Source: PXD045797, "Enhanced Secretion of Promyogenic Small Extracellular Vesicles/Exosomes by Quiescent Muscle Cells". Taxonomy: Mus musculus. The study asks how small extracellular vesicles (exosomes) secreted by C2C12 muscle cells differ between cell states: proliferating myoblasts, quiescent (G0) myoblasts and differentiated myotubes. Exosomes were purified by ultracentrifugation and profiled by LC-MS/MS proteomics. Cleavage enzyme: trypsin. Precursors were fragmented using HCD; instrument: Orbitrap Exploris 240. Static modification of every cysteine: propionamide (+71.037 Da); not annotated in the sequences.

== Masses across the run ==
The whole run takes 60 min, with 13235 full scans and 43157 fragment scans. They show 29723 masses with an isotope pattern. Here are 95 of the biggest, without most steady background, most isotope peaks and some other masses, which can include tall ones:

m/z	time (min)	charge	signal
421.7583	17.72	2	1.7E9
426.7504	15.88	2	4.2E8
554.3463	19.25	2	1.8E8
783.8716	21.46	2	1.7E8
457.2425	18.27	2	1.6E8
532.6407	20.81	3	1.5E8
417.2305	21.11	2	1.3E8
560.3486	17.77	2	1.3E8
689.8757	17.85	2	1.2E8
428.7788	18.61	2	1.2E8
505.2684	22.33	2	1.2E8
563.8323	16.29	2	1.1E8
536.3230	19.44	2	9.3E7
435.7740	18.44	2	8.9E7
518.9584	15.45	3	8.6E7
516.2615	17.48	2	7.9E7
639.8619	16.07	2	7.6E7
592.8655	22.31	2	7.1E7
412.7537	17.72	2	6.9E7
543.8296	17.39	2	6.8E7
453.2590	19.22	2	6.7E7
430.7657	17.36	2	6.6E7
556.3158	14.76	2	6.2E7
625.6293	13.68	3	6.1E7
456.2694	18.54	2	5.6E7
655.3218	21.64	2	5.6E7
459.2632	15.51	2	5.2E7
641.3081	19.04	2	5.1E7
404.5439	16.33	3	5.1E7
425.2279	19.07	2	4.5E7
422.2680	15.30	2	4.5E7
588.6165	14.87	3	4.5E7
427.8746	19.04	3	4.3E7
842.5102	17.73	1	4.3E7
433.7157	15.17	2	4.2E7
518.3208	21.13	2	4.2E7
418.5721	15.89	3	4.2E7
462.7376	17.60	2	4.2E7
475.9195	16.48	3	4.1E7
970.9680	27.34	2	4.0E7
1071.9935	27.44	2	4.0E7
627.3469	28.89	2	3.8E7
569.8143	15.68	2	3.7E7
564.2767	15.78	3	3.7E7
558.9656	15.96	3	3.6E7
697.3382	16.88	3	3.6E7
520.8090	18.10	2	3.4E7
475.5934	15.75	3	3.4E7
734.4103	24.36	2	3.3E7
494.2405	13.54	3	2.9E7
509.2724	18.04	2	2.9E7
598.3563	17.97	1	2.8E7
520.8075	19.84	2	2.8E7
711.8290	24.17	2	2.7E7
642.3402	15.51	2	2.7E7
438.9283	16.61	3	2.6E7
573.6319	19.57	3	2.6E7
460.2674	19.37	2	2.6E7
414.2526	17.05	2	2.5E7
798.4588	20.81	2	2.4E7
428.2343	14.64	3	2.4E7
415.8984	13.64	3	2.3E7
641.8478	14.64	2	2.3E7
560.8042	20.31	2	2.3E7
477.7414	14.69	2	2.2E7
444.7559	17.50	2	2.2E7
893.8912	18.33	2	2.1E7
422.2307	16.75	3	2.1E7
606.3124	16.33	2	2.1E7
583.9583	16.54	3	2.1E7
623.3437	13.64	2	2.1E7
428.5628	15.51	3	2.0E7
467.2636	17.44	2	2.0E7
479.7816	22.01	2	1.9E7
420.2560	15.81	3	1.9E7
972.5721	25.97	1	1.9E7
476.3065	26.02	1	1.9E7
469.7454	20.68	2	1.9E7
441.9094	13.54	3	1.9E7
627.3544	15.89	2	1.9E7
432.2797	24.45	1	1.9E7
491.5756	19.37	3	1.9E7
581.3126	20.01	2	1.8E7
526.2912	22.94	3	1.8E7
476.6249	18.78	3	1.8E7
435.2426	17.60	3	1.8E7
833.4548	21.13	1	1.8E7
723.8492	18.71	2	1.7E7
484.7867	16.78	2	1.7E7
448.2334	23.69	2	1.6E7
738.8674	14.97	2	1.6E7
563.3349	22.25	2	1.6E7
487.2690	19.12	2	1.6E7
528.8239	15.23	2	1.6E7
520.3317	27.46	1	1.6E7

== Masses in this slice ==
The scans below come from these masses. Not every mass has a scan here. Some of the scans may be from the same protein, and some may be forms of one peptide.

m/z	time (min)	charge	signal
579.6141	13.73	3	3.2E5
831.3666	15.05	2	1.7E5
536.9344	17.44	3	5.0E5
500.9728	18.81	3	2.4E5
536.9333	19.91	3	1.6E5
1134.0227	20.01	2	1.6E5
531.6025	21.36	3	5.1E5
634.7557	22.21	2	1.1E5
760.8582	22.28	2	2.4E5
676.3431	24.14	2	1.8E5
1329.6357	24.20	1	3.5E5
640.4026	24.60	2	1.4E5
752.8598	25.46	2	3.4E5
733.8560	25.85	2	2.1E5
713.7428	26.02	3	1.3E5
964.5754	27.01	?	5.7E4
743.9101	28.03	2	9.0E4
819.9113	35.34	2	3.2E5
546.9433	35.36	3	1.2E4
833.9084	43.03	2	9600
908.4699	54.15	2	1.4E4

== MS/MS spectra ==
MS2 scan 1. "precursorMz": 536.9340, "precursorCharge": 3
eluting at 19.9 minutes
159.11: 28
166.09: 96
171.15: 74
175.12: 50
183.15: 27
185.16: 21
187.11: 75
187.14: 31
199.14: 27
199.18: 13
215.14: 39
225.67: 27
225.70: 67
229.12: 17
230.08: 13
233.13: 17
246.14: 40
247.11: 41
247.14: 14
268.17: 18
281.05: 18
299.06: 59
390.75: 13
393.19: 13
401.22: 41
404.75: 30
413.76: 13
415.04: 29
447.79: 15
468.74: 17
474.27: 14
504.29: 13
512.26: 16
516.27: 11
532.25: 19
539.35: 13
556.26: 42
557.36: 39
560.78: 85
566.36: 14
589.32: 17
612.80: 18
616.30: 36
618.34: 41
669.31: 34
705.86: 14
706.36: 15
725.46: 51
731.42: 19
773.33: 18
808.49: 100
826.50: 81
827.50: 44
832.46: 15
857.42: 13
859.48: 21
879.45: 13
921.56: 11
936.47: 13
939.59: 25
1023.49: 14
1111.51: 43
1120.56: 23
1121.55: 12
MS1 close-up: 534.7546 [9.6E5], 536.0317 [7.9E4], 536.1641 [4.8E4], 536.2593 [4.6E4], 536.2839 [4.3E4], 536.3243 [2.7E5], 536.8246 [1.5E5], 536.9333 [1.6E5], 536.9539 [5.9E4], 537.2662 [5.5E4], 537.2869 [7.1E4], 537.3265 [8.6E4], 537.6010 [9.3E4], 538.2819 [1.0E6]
Ion assignments: 175.12 [y(1)] | 247.11 [b(2)] | 268.17 [internal-GPI] | 401.22 [y(3)] | 468.74 [y(8)++] | 512.26 [y(9)++] | 532.25 [y(4)] | 560.78 [y(10)++] | 616.30 [y(11)-H2O++] | 669.31 [y(5)] | 879.45 [y(7)] | 936.47 [y(8)] | 1023.49 [y(9)] | 1120.56 [y(10)]
Candidate sequences:
#1 VM[Oxidation]IEPSGPIHMPER (prob. 0.99)
Protein: Nephronectin (Npnt, Q91V88)

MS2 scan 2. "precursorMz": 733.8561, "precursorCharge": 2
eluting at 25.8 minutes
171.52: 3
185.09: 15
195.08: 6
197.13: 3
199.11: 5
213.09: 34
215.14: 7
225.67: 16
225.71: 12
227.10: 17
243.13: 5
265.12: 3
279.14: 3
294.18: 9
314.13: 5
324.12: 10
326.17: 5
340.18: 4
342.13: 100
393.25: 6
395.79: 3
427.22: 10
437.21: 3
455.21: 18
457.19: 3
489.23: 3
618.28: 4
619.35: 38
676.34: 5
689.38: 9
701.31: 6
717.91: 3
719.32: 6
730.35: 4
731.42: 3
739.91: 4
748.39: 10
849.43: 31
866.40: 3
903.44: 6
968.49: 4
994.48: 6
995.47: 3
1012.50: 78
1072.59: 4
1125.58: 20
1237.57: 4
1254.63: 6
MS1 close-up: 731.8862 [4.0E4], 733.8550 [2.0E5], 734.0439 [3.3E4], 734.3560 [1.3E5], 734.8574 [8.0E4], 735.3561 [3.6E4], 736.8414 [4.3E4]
Ion assignments: 185.09 [a(2)] | 195.08 [b(2)-H2O] | 199.11 [internal-PE-CO] | 213.09 [b(2)] | 215.14 [internal-EI-CO] | 227.10 [internal-PE] | 243.13 [internal-EI] | 265.12 [internal-YT] | 294.18 [y(2)] | 314.13 [a(3)] | 324.12 [b(3)-H2O] | 326.17 [internal-PEV] | 342.13 [b(3)] | 393.25 [y(3)] | 427.22 [a(4)] | 437.21 [b(4)-H2O] | 455.21 [b(4)] | 457.19 [internal-TEPE] | 618.28 [b(5)] | 619.35 [y(5)] | 676.34 [y(11)++] | 701.31 [b(6)-H2O] | 719.32 [b(6)] | 748.39 [y(6)] | 849.43 [y(7)] | 994.48 [y(8)-H2O] | 995.47 [y(8)-NH3] | 1012.50 [y(8)] | 1125.58 [y(9)] | 1254.63 [y(10)]
Candidate sequences:
#1 DPEIYTEPEVFK (prob. 0.99)
Protein: Prostacyclin synthase (Ptgis, O35074)

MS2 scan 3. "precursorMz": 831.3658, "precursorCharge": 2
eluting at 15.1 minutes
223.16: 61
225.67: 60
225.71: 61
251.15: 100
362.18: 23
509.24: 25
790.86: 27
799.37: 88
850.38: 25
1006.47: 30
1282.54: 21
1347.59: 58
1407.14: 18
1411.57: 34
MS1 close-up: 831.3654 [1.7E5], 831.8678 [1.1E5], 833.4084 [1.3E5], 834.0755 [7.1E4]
Ion assignments: 223.16 [a(2)] | 251.15 [b(2)] | 362.18 [b(3)-H2O] | 509.24 [b(4)] | 799.37 [parent-CH4SO++] | 850.38 [y(7)] | 1006.47 [y(9)] | 1282.54 [y(11)] | 1347.59 [y(12)-CH4SO] | 1411.57 [y(12)]
Candidate sequences:
#1 HLEEM[Oxidation]GVSEEMQAR (prob. 0.85)
#2 other (prob. 0.15)
Protein: Prostacyclin synthase (Ptgis, O35074)

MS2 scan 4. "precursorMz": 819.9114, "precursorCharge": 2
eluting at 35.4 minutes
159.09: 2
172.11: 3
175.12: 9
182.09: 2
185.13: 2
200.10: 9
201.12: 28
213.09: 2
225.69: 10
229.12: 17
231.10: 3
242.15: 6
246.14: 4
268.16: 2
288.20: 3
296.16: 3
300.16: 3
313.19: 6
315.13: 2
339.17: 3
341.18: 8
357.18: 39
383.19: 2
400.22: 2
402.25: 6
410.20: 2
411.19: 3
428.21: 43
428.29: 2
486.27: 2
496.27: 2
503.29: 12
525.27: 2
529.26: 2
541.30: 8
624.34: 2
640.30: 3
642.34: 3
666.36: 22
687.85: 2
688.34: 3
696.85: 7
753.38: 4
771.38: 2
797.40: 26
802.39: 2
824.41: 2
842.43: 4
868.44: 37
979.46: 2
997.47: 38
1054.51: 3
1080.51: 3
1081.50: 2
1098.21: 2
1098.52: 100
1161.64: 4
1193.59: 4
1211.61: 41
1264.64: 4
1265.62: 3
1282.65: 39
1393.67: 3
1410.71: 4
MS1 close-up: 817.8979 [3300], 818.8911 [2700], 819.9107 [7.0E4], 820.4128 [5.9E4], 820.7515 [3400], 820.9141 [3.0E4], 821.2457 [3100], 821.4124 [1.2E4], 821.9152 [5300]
Ion assignments: 172.11 [internal-QA-CO] | 175.12 [y(1)] | 185.13 [internal-AL] | 200.10 [internal-QA] | 201.12 [a(2)] | 213.09 [internal-TE-H2O] | 229.12 [b(2)] | 231.10 [internal-TE] | 242.15 [internal-LQ] | 288.20 [y(2)] | 313.19 [internal-LQA] | 339.17 [b(3)-H2O] | 357.18 [b(3)] | 400.22 [a(4)] | 402.25 [y(3)] | 410.20 [b(4)-H2O] | 411.19 [b(4)-NH3] | 428.21 [b(4)] | 486.27 [y(4)-NH3] | 503.29 [y(4)] | 541.30 [b(5)] | 624.34 [b(6)-H2O] | 642.34 [b(6)] | 666.36 [y(5)] | 696.85 [y(12)-H2O++] | 753.38 [b(7)-H2O] | 771.38 [b(7)] | 797.40 [y(6)] | 824.41 [b(8)-H2O] | 842.43 [b(8)] | 868.44 [y(7)] | 979.46 [y(8)-H2O] | 997.47 [y(8)] | 1080.51 [y(9)-H2O] | 1081.50 [y(9)-NH3] | 1098.52 [y(9)] | 1193.59 [y(10)-H2O] | 1211.61 [y(10)] | 1264.64 [y(11)-H2O] | 1265.62 [y(11)-NH3] | 1282.65 [y(11)] | 1393.67 [y(12)-NH3] | 1410.71 [y(12)]
Candidate sequences:
#1 DLQALTEAMYTNLR (prob. 0.99)
Protein: Prostacyclin synthase (Ptgis, O35074)

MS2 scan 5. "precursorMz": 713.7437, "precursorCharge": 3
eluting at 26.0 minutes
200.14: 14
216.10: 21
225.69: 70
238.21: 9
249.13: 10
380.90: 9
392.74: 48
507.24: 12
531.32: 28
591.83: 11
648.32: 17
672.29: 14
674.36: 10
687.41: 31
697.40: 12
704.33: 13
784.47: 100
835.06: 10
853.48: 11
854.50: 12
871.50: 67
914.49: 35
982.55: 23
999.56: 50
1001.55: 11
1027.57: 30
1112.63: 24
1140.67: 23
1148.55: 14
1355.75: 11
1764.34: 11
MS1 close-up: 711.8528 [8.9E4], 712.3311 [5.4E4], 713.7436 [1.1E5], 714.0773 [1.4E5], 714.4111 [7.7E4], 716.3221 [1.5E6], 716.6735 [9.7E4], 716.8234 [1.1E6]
Ion assignments: 200.14 [b(2)] | 216.10 [internal-QS] | 392.74 [y(8)++] | 531.32 [y(5)] | 687.41 [y(7)] | 784.47 [y(8)] | 853.48 [y(9)-H2O] | 871.50 [y(9)] | 914.49 [b(9)] | 982.55 [y(10)-NH3] | 999.56 [y(10)] | 1027.57 [b(10)] | 1112.63 [y(11)] | 1140.67 [b(11)] | 1355.75 [b(13)]
Candidate sequences:
#1 AKELTGSNLLLQSPGVLTAAR (prob. 0.90)
Protein: Protein EVI2A (Evi2a, P20934)

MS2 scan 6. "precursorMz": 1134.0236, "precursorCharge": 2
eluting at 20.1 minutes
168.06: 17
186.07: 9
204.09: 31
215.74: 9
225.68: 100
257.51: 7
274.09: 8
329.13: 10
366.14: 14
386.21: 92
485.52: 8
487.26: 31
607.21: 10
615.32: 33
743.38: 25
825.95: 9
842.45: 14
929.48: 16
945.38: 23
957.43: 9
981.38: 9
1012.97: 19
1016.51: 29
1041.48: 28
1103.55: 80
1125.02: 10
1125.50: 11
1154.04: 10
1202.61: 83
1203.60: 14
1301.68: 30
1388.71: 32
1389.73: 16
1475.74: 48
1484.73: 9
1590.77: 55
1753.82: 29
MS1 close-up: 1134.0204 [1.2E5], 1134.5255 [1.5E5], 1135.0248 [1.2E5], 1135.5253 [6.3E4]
Ion assignments: 386.21 [y(4)] | 487.26 [y(5)] | 615.32 [y(7)] | 743.38 [y(8)] | 842.45 [y(9)] | 929.48 [y(10)] | 1012.97 [y(20)++] | 1016.51 [y(11)] | 1041.48 [y(21)++] | 1103.55 [y(12)] | 1125.02 [parent-H2O++] | 1125.50 [parent-NH3++] | 1202.61 [y(13)] | 1301.68 [y(14)] | 1388.71 [y(15)] | 1475.74 [y(16)] | 1590.77 [y(17)] | 1753.82 [y(18)]
Candidate sequences:
#1 GQGPCYDSSVVSSSVQGATPGGR (prob. 0.99)
Protein: Envelope polyprotein (env, A0A345IT93)

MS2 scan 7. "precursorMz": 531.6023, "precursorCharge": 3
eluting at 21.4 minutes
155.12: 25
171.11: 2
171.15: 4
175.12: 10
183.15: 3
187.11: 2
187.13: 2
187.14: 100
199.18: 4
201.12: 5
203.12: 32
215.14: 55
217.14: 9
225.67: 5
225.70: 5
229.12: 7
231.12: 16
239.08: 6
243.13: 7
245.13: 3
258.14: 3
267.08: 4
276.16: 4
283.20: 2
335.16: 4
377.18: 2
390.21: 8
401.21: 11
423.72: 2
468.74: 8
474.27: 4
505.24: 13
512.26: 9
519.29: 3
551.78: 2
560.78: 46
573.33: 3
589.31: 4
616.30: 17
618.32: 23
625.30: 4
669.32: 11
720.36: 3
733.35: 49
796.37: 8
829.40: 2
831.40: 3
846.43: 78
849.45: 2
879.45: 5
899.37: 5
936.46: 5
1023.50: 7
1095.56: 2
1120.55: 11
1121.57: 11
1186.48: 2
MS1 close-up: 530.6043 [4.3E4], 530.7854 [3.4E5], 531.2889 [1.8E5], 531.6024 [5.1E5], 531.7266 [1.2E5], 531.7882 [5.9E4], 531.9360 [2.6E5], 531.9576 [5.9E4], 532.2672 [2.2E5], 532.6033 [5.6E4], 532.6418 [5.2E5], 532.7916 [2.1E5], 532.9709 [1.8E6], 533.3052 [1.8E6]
Against scan 1, this peptide measures about 16.00 Da lighter. Shared peaks include that scan's y(3), y(5), y(7), y(8)++, y(9), y(9)++, y(10) and y(10)++. Moved by the same mass: scan 1's b(2) to 231.12.
Ion assignments: 175.12 [y(1)] | 203.12 [a(2)] | 231.12 [b(2)] | 335.16 [y(5)++] | 401.21 [y(3)] | 468.74 [y(8)++] | 512.26 [y(9)++] | 551.78 [y(10)-H2O++] | 560.78 [y(10)++] | 589.31 [internal-PSGPIH] | 616.30 [y(11)-H2O++] | 625.30 [y(11)++] | 669.32 [y(5)] | 879.45 [y(7)] | 1023.50 [y(9)] | 1120.55 [y(10)]
Candidate sequences:
#1 VMIEPSGPIHMPER (prob. 0.99)
Protein: Nephronectin (Npnt, Q91V88)
Another precursor seems to contribute: TLLDIDNTR (2+), giving 215.14 [b(2)] | 390.21 [y(3)] | 505.24 [y(4)] | 618.32 [y(5)] | 733.35 [y(6)] | 846.43 [y(7)]

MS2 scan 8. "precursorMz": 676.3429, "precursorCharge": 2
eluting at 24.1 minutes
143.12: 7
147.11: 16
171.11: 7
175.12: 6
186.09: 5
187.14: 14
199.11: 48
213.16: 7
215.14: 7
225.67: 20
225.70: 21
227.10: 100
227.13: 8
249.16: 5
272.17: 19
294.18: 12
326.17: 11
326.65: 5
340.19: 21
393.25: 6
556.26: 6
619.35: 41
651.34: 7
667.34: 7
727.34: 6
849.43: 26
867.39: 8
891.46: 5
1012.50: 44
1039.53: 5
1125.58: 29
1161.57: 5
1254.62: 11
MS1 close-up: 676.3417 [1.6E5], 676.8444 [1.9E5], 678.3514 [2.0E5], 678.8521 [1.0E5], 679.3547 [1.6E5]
Against scan 2, this peptide measures about 115.03 Da lighter. The peaks in common include that scan's y(2), y(3), y(5), y(7), y(8), y(9) and y(10). Shifted by that mass: that scan's b(3) to 227.10 (b(2) here), b(4) to 340.19 (b(3) here).
Ion assignments: 147.11 [y(1)] | 199.11 [a(2)] | 227.10 [b(2)] | 294.18 [y(2)] | 326.17 [internal-PEV] | 340.19 [b(3)] | 393.25 [y(3)] | 619.35 [y(5)] | 667.34 [parent-H2O++] | 849.43 [y(7)] | 1012.50 [y(8)] | 1125.58 [y(9)] | 1254.62 [y(10)]
Candidate sequences:
#1 PEIYTEPEVFK (prob. 0.99)
Protein: Prostacyclin synthase (Ptgis, O35074)

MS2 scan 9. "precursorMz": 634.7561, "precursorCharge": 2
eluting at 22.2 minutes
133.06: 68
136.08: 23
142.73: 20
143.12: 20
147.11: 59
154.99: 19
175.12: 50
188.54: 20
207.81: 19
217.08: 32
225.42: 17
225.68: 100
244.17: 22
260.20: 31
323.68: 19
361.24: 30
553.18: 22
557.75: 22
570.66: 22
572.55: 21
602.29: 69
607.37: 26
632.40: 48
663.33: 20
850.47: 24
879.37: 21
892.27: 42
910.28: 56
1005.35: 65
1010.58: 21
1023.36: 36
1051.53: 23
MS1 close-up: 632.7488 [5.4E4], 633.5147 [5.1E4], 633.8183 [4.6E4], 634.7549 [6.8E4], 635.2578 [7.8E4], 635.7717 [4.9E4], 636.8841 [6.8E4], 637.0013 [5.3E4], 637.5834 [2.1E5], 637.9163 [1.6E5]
Ion assignments: no ion series assigned
Candidate sequences: not identified

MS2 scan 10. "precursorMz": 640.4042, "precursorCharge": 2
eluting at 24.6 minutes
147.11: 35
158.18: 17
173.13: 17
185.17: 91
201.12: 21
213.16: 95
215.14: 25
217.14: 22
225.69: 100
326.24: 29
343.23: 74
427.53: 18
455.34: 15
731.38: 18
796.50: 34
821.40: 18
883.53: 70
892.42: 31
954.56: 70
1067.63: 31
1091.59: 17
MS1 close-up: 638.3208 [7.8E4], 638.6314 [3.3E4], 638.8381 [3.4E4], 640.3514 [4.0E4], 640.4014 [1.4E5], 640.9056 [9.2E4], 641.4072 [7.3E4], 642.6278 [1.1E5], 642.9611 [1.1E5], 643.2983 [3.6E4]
Ion assignments: 147.11 [y(1)] | 173.13 [internal-TV-CO] | 185.17 [a(2)] | 201.12 [internal-TV] | 213.16 [b(2)] | 326.24 [b(3)] | 343.23 [y(3)] | 796.50 [y(8)] | 883.53 [y(9)] | 954.56 [y(10)] | 1067.63 [y(11)]
Candidate sequences:
#1 VLIASGVPTVPVK (prob. 0.99)
Protein: E3 ubiquitin-protein ligase DTX4 (Dtx4, Q6PDK8)

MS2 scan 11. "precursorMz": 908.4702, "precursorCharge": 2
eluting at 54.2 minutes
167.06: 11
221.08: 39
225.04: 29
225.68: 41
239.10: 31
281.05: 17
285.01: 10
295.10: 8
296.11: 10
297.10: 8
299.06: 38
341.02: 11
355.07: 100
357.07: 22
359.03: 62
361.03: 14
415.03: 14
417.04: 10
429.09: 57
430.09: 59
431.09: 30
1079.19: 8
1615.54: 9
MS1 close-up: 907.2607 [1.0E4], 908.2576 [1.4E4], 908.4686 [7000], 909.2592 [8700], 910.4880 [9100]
Ion assignments: no ion series assigned
Candidate sequences: unidentified

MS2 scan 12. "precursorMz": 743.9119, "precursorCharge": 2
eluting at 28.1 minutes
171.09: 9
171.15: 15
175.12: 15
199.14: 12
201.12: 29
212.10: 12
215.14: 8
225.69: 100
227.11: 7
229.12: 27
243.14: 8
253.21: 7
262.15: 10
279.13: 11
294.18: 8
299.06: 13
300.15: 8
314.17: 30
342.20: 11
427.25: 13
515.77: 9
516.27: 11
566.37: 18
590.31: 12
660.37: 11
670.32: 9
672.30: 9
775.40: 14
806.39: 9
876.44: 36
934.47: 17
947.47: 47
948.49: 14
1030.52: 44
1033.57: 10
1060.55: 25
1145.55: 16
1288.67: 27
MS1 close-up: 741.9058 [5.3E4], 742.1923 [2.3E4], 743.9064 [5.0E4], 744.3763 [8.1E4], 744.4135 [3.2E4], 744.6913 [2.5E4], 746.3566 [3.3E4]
Ion assignments: 171.15 [a(2)] | 175.12 [y(1)] | 199.14 [b(2)] | 262.15 [y(2)] | 300.15 [internal-ADI] | 314.17 [b(3)] | 342.20 [internal-DLL] | 427.25 [b(4)] | 660.37 [y(6)] | 775.40 [y(7)] | 876.44 [y(8)] | 947.47 [y(9)] | 1060.55 [y(10)] | 1288.67 [y(12)]
Candidate sequences:
#1 VVDLLATDADIVSR (prob. 0.99)
Protein: Adenylosuccinate synthetase isozyme 1 (Adss1, P28650)

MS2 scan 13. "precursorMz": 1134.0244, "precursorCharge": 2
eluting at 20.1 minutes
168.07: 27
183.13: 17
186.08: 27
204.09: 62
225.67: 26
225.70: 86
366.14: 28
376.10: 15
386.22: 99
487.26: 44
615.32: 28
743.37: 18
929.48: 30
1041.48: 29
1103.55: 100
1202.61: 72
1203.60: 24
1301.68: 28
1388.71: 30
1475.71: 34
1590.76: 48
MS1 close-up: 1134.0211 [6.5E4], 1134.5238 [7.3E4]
The same precursor as scan 6 and at about the same time. Shared peaks include that scan's y(8), y(10), y(12), y(13), y(14), y(15), y(17) and y(21)++.
Ion assignments: 386.22 [y(4)] | 487.26 [y(5)] | 615.32 [y(7)] | 743.37 [y(8)] | 929.48 [y(10)] | 1041.48 [y(21)++] | 1103.55 [y(12)] | 1202.61 [y(13)] | 1301.68 [y(14)] | 1388.71 [y(15)] | 1590.76 [y(17)]
Candidate sequences:
#1 GQGPCYDSSVVSSSVQGATPGGR (prob. 0.99)
Protein: Envelope polyprotein (env, A0A345IT93)

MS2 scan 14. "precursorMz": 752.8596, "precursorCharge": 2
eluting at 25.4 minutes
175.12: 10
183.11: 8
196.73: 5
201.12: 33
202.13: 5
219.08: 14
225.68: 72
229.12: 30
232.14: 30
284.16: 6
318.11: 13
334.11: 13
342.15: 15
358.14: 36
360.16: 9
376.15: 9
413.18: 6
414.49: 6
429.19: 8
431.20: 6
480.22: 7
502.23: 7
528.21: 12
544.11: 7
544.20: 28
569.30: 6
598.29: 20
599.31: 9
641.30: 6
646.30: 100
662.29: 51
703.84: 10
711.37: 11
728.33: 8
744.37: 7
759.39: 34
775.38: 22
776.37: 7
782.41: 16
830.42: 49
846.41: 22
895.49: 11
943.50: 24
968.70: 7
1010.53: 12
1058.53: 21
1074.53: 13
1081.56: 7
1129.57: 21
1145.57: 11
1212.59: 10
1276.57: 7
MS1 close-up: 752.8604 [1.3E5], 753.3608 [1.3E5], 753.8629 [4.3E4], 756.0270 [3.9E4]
Ion assignments: 175.12 [y(1)] | 201.12 [a(2)] | 219.08 [internal-M[Oxidation]A] | 229.12 [b(2)] | 232.14 [y(2)] | 318.11 [internal-MAD] | 334.11 [internal-M[Oxidation]AD] | 358.14 [b(3)-H2O] | 376.15 [b(3)] | 544.20 [b(5)-H2O] | 646.30 [y(6)] | 728.33 [b(7)-H2O] | 759.39 [y(7)] | 830.42 [y(8)] | 943.50 [y(9)] | 1058.53 [y(10)] | 1129.57 [y(11)]
Candidate sequences:
#1 EVM[Oxidation]ADLALPMADGR (prob. 0.98)
Protein: Prostacyclin synthase (Ptgis, O35074)

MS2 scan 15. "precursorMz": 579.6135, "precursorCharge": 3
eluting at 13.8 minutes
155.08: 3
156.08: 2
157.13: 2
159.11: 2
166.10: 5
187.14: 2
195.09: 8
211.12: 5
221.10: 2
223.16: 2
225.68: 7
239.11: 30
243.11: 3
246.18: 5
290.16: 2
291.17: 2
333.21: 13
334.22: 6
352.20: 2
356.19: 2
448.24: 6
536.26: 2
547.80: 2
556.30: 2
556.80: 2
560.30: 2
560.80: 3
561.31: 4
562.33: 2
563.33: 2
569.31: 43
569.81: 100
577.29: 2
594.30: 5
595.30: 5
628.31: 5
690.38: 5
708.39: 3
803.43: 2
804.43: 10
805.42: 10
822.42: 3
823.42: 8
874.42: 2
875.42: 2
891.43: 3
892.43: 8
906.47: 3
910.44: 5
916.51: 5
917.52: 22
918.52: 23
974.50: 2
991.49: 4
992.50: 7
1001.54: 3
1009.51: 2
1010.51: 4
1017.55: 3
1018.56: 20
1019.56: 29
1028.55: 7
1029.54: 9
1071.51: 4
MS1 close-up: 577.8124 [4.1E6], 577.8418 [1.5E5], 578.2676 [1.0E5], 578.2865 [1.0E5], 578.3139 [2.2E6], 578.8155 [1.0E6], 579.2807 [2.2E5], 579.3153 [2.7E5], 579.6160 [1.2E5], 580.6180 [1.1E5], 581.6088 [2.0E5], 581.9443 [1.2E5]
Ion assignments: no ion series assigned
Candidate sequences: not identified

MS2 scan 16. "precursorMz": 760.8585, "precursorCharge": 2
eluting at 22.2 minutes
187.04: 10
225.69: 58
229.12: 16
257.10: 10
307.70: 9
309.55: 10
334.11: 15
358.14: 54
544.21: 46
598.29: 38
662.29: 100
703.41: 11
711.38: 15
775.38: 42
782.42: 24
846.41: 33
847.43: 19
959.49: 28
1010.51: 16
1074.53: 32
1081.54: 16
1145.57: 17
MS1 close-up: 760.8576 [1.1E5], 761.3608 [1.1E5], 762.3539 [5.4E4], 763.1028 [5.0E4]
Compared with scan 14, this peptide measures about 16.00 Da heavier. The peaks in common include scan 14's b(2). Shifted by that mass: that scan's y(6) to 662.29, y(7) to 775.38, y(8) to 846.41, y(10) to 1074.53, y(11) to 1145.57.
Ion assignments: 229.12 [b(2)] | 334.11 [internal-M[Oxidation]AD] | 358.14 [b(3)-H2O] | 544.21 [b(5)-H2O] | 598.29 [y(6)-CH4SO] | 662.29 [y(6)] | 711.38 [y(7)-CH4SO] | 775.38 [y(7)] | 782.42 [y(8)-CH4SO] | 846.41 [y(8)] | 1074.53 [y(10)] | 1145.57 [y(11)]
Candidate sequences:
#1 EVM[Oxidation]ADLALPM[Oxidation]ADGR (prob. 0.99)
Protein: Prostacyclin synthase (Ptgis, O35074)

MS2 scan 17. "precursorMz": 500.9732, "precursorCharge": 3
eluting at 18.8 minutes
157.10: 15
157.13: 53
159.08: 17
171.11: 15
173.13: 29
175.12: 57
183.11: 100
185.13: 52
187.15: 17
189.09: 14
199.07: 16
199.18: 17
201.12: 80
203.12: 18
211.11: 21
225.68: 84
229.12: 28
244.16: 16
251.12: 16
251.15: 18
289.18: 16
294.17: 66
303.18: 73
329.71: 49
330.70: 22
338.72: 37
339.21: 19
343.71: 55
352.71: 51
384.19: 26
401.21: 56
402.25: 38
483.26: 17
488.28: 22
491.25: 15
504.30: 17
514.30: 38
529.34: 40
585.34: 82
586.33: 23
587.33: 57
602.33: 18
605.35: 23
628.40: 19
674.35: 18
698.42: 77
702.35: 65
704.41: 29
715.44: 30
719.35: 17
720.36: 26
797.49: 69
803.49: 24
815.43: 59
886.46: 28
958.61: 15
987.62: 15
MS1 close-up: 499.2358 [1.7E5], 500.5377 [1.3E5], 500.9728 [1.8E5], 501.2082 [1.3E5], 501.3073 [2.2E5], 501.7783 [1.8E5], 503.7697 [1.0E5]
Ion assignments: 157.13 [internal-LA-CO] | 173.13 [internal-TV-CO] | 175.12 [y(1)] | 183.11 [internal-TV-H2O] | 185.13 [internal-LA] | 201.12 [internal-TV] | 251.15 [internal-LH] | 294.17 [b(5)-H2O++] | 303.18 [b(5)++] | 343.71 [b(6)-H2O++] | 352.71 [b(6)++] | 384.19 [y(3)-NH3] | 401.21 [y(3)] | 402.25 [b(7)++] | 504.30 [b(4)] | 514.30 [y(4)] | 585.34 [y(5)] | 605.35 [b(5)] | 698.42 [y(6)] | 704.41 [b(6)] | 797.49 [y(7)] | 803.49 [b(7)] | 987.62 [b(9)]
Candidate sequences:
#1 RPLHTVVLALPER (prob. 0.99)
Protein: Cerebral cavernous malformations protein 2 homolog (Ccm2, Q8K2Y9)

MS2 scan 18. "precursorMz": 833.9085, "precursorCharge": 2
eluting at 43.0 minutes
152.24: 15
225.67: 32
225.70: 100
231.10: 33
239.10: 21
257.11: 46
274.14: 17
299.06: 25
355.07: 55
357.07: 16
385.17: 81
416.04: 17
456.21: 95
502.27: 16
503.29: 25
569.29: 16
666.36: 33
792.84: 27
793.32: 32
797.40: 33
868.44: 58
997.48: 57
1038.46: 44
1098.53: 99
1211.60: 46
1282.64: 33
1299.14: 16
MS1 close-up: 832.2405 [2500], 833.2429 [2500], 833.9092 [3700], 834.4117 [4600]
Against scan 4, this peptide measures about 27.99 Da heavier. Shared peaks include scan 4's y(4), y(5), y(6), y(7), y(8), y(9), y(10) and y(11). Moved by the same mass: that scan's b(2) to 257.11, b(3) to 385.17, b(4) to 456.21, b(5) to 569.29.
Ion assignments: 231.10 [internal-TE] | 257.11 [b(2)] | 385.17 [b(3)] | 456.21 [b(4)] | 503.29 [y(4)] | 569.29 [b(5)] | 666.36 [y(5)] | 797.40 [y(6)] | 868.44 [y(7)] | 997.48 [y(8)] | 1098.53 [y(9)] | 1211.60 [y(10)] | 1282.64 [y(11)]
Candidate sequences:
#1 [Formyl]-DLQALTEAMYTNLR (prob. 0.85)
#2 other (prob. 0.15)
Protein: Prostacyclin synthase (Ptgis, O35074)

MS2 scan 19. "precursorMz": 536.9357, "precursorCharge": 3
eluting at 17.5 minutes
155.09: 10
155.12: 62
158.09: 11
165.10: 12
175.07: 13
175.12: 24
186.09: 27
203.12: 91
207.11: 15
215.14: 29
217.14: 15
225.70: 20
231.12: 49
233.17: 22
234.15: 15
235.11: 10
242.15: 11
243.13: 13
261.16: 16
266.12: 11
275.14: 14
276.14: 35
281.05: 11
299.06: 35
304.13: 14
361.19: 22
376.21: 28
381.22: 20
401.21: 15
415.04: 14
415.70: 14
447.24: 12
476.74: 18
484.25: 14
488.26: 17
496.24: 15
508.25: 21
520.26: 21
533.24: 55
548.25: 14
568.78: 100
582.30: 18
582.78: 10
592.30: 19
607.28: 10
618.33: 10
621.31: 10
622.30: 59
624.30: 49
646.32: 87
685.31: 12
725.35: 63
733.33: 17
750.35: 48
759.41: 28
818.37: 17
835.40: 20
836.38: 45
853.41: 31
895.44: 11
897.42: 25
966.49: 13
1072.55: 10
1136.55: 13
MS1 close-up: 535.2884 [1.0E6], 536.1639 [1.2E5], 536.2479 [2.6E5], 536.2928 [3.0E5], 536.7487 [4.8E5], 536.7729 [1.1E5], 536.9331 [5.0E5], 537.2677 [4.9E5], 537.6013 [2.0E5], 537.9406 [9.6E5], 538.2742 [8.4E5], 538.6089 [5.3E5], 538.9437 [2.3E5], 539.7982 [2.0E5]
Relative to scan 7, this peptide measures about 16.00 Da heavier. Shared peaks include that scan's b(2), y(1) and y(3). Shifted by that mass, divided by the ion's charge: that scan's y(5) to 685.31, y(7) to 895.44, y(8)++ to 476.74, y(9)++ to 520.26, y(10) to 1136.55.
Ion assignments: 158.09 [y(1)-NH3] | 175.12 [y(1)] | 203.12 [a(2)] | 231.12 [b(2)] | 401.21 [y(3)] | 476.74 [y(8)++] | 484.25 [y(4)-CH4SO] | 488.26 [y(9)-CH4SO++] | 520.26 [y(9)++] | 548.25 [y(4)] | 568.78 [y(10)++] | 592.30 [internal-PIHM[Oxidation]P] | 621.31 [y(5)-CH4SO] | 624.30 [y(11)-H2O++] | 685.31 [y(5)] | 895.44 [y(7)] | 1072.55 [y(10)-CH4SO] | 1136.55 [y(10)]
Candidate sequences:
#1 VMIEPSGPIHM[Oxidation]PER (prob. 0.99)
Protein: Nephronectin (Npnt, Q91V88)

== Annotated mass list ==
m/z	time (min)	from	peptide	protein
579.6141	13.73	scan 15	not assigned	-
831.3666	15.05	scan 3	HLEEM[Oxidation]GVSEEMQAR	Ptgis
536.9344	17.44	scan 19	VMIEPSGPIHM[Oxidation]PER	Npnt
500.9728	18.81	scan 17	RPLHTVVLALPER	Ccm2
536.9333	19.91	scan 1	VM[Oxidation]IEPSGPIHMPER	Npnt
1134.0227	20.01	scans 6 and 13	GQGPCYDSSVVSSSVQGATPGGR	env
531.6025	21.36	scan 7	VMIEPSGPIHMPER	Npnt
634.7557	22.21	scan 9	not assigned	-
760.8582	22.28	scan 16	EVM[Oxidation]ADLALPM[Oxidation]ADGR	Ptgis
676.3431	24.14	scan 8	PEIYTEPEVFK	Ptgis
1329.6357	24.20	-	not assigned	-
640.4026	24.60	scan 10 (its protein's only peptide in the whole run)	VLIASGVPTVPVK	Dtx4 (rests on one peptide)
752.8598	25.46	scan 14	EVM[Oxidation]ADLALPMADGR	Ptgis
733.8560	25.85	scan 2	DPEIYTEPEVFK	Ptgis
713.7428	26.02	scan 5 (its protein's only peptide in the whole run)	AKELTGSNLLLQSPGVLTAAR	Evi2a (rests on one peptide)
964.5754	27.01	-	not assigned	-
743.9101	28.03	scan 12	VVDLLATDADIVSR	Adss1
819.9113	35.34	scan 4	DLQALTEAMYTNLR	Ptgis
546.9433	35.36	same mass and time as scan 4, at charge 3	DLQALTEAMYTNLR	Ptgis
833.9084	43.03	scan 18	[Formyl]-DLQALTEAMYTNLR	Ptgis
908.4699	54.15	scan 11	not assigned	-

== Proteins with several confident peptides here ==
- Scans 2, 3, 4, 8, 14, 16 and 18: 5 peptides of Prostacyclin synthase (Ptgis, O35074). These scans cover residues 133-146, 263-276, 361-374 and 395-406 of its 501 residues.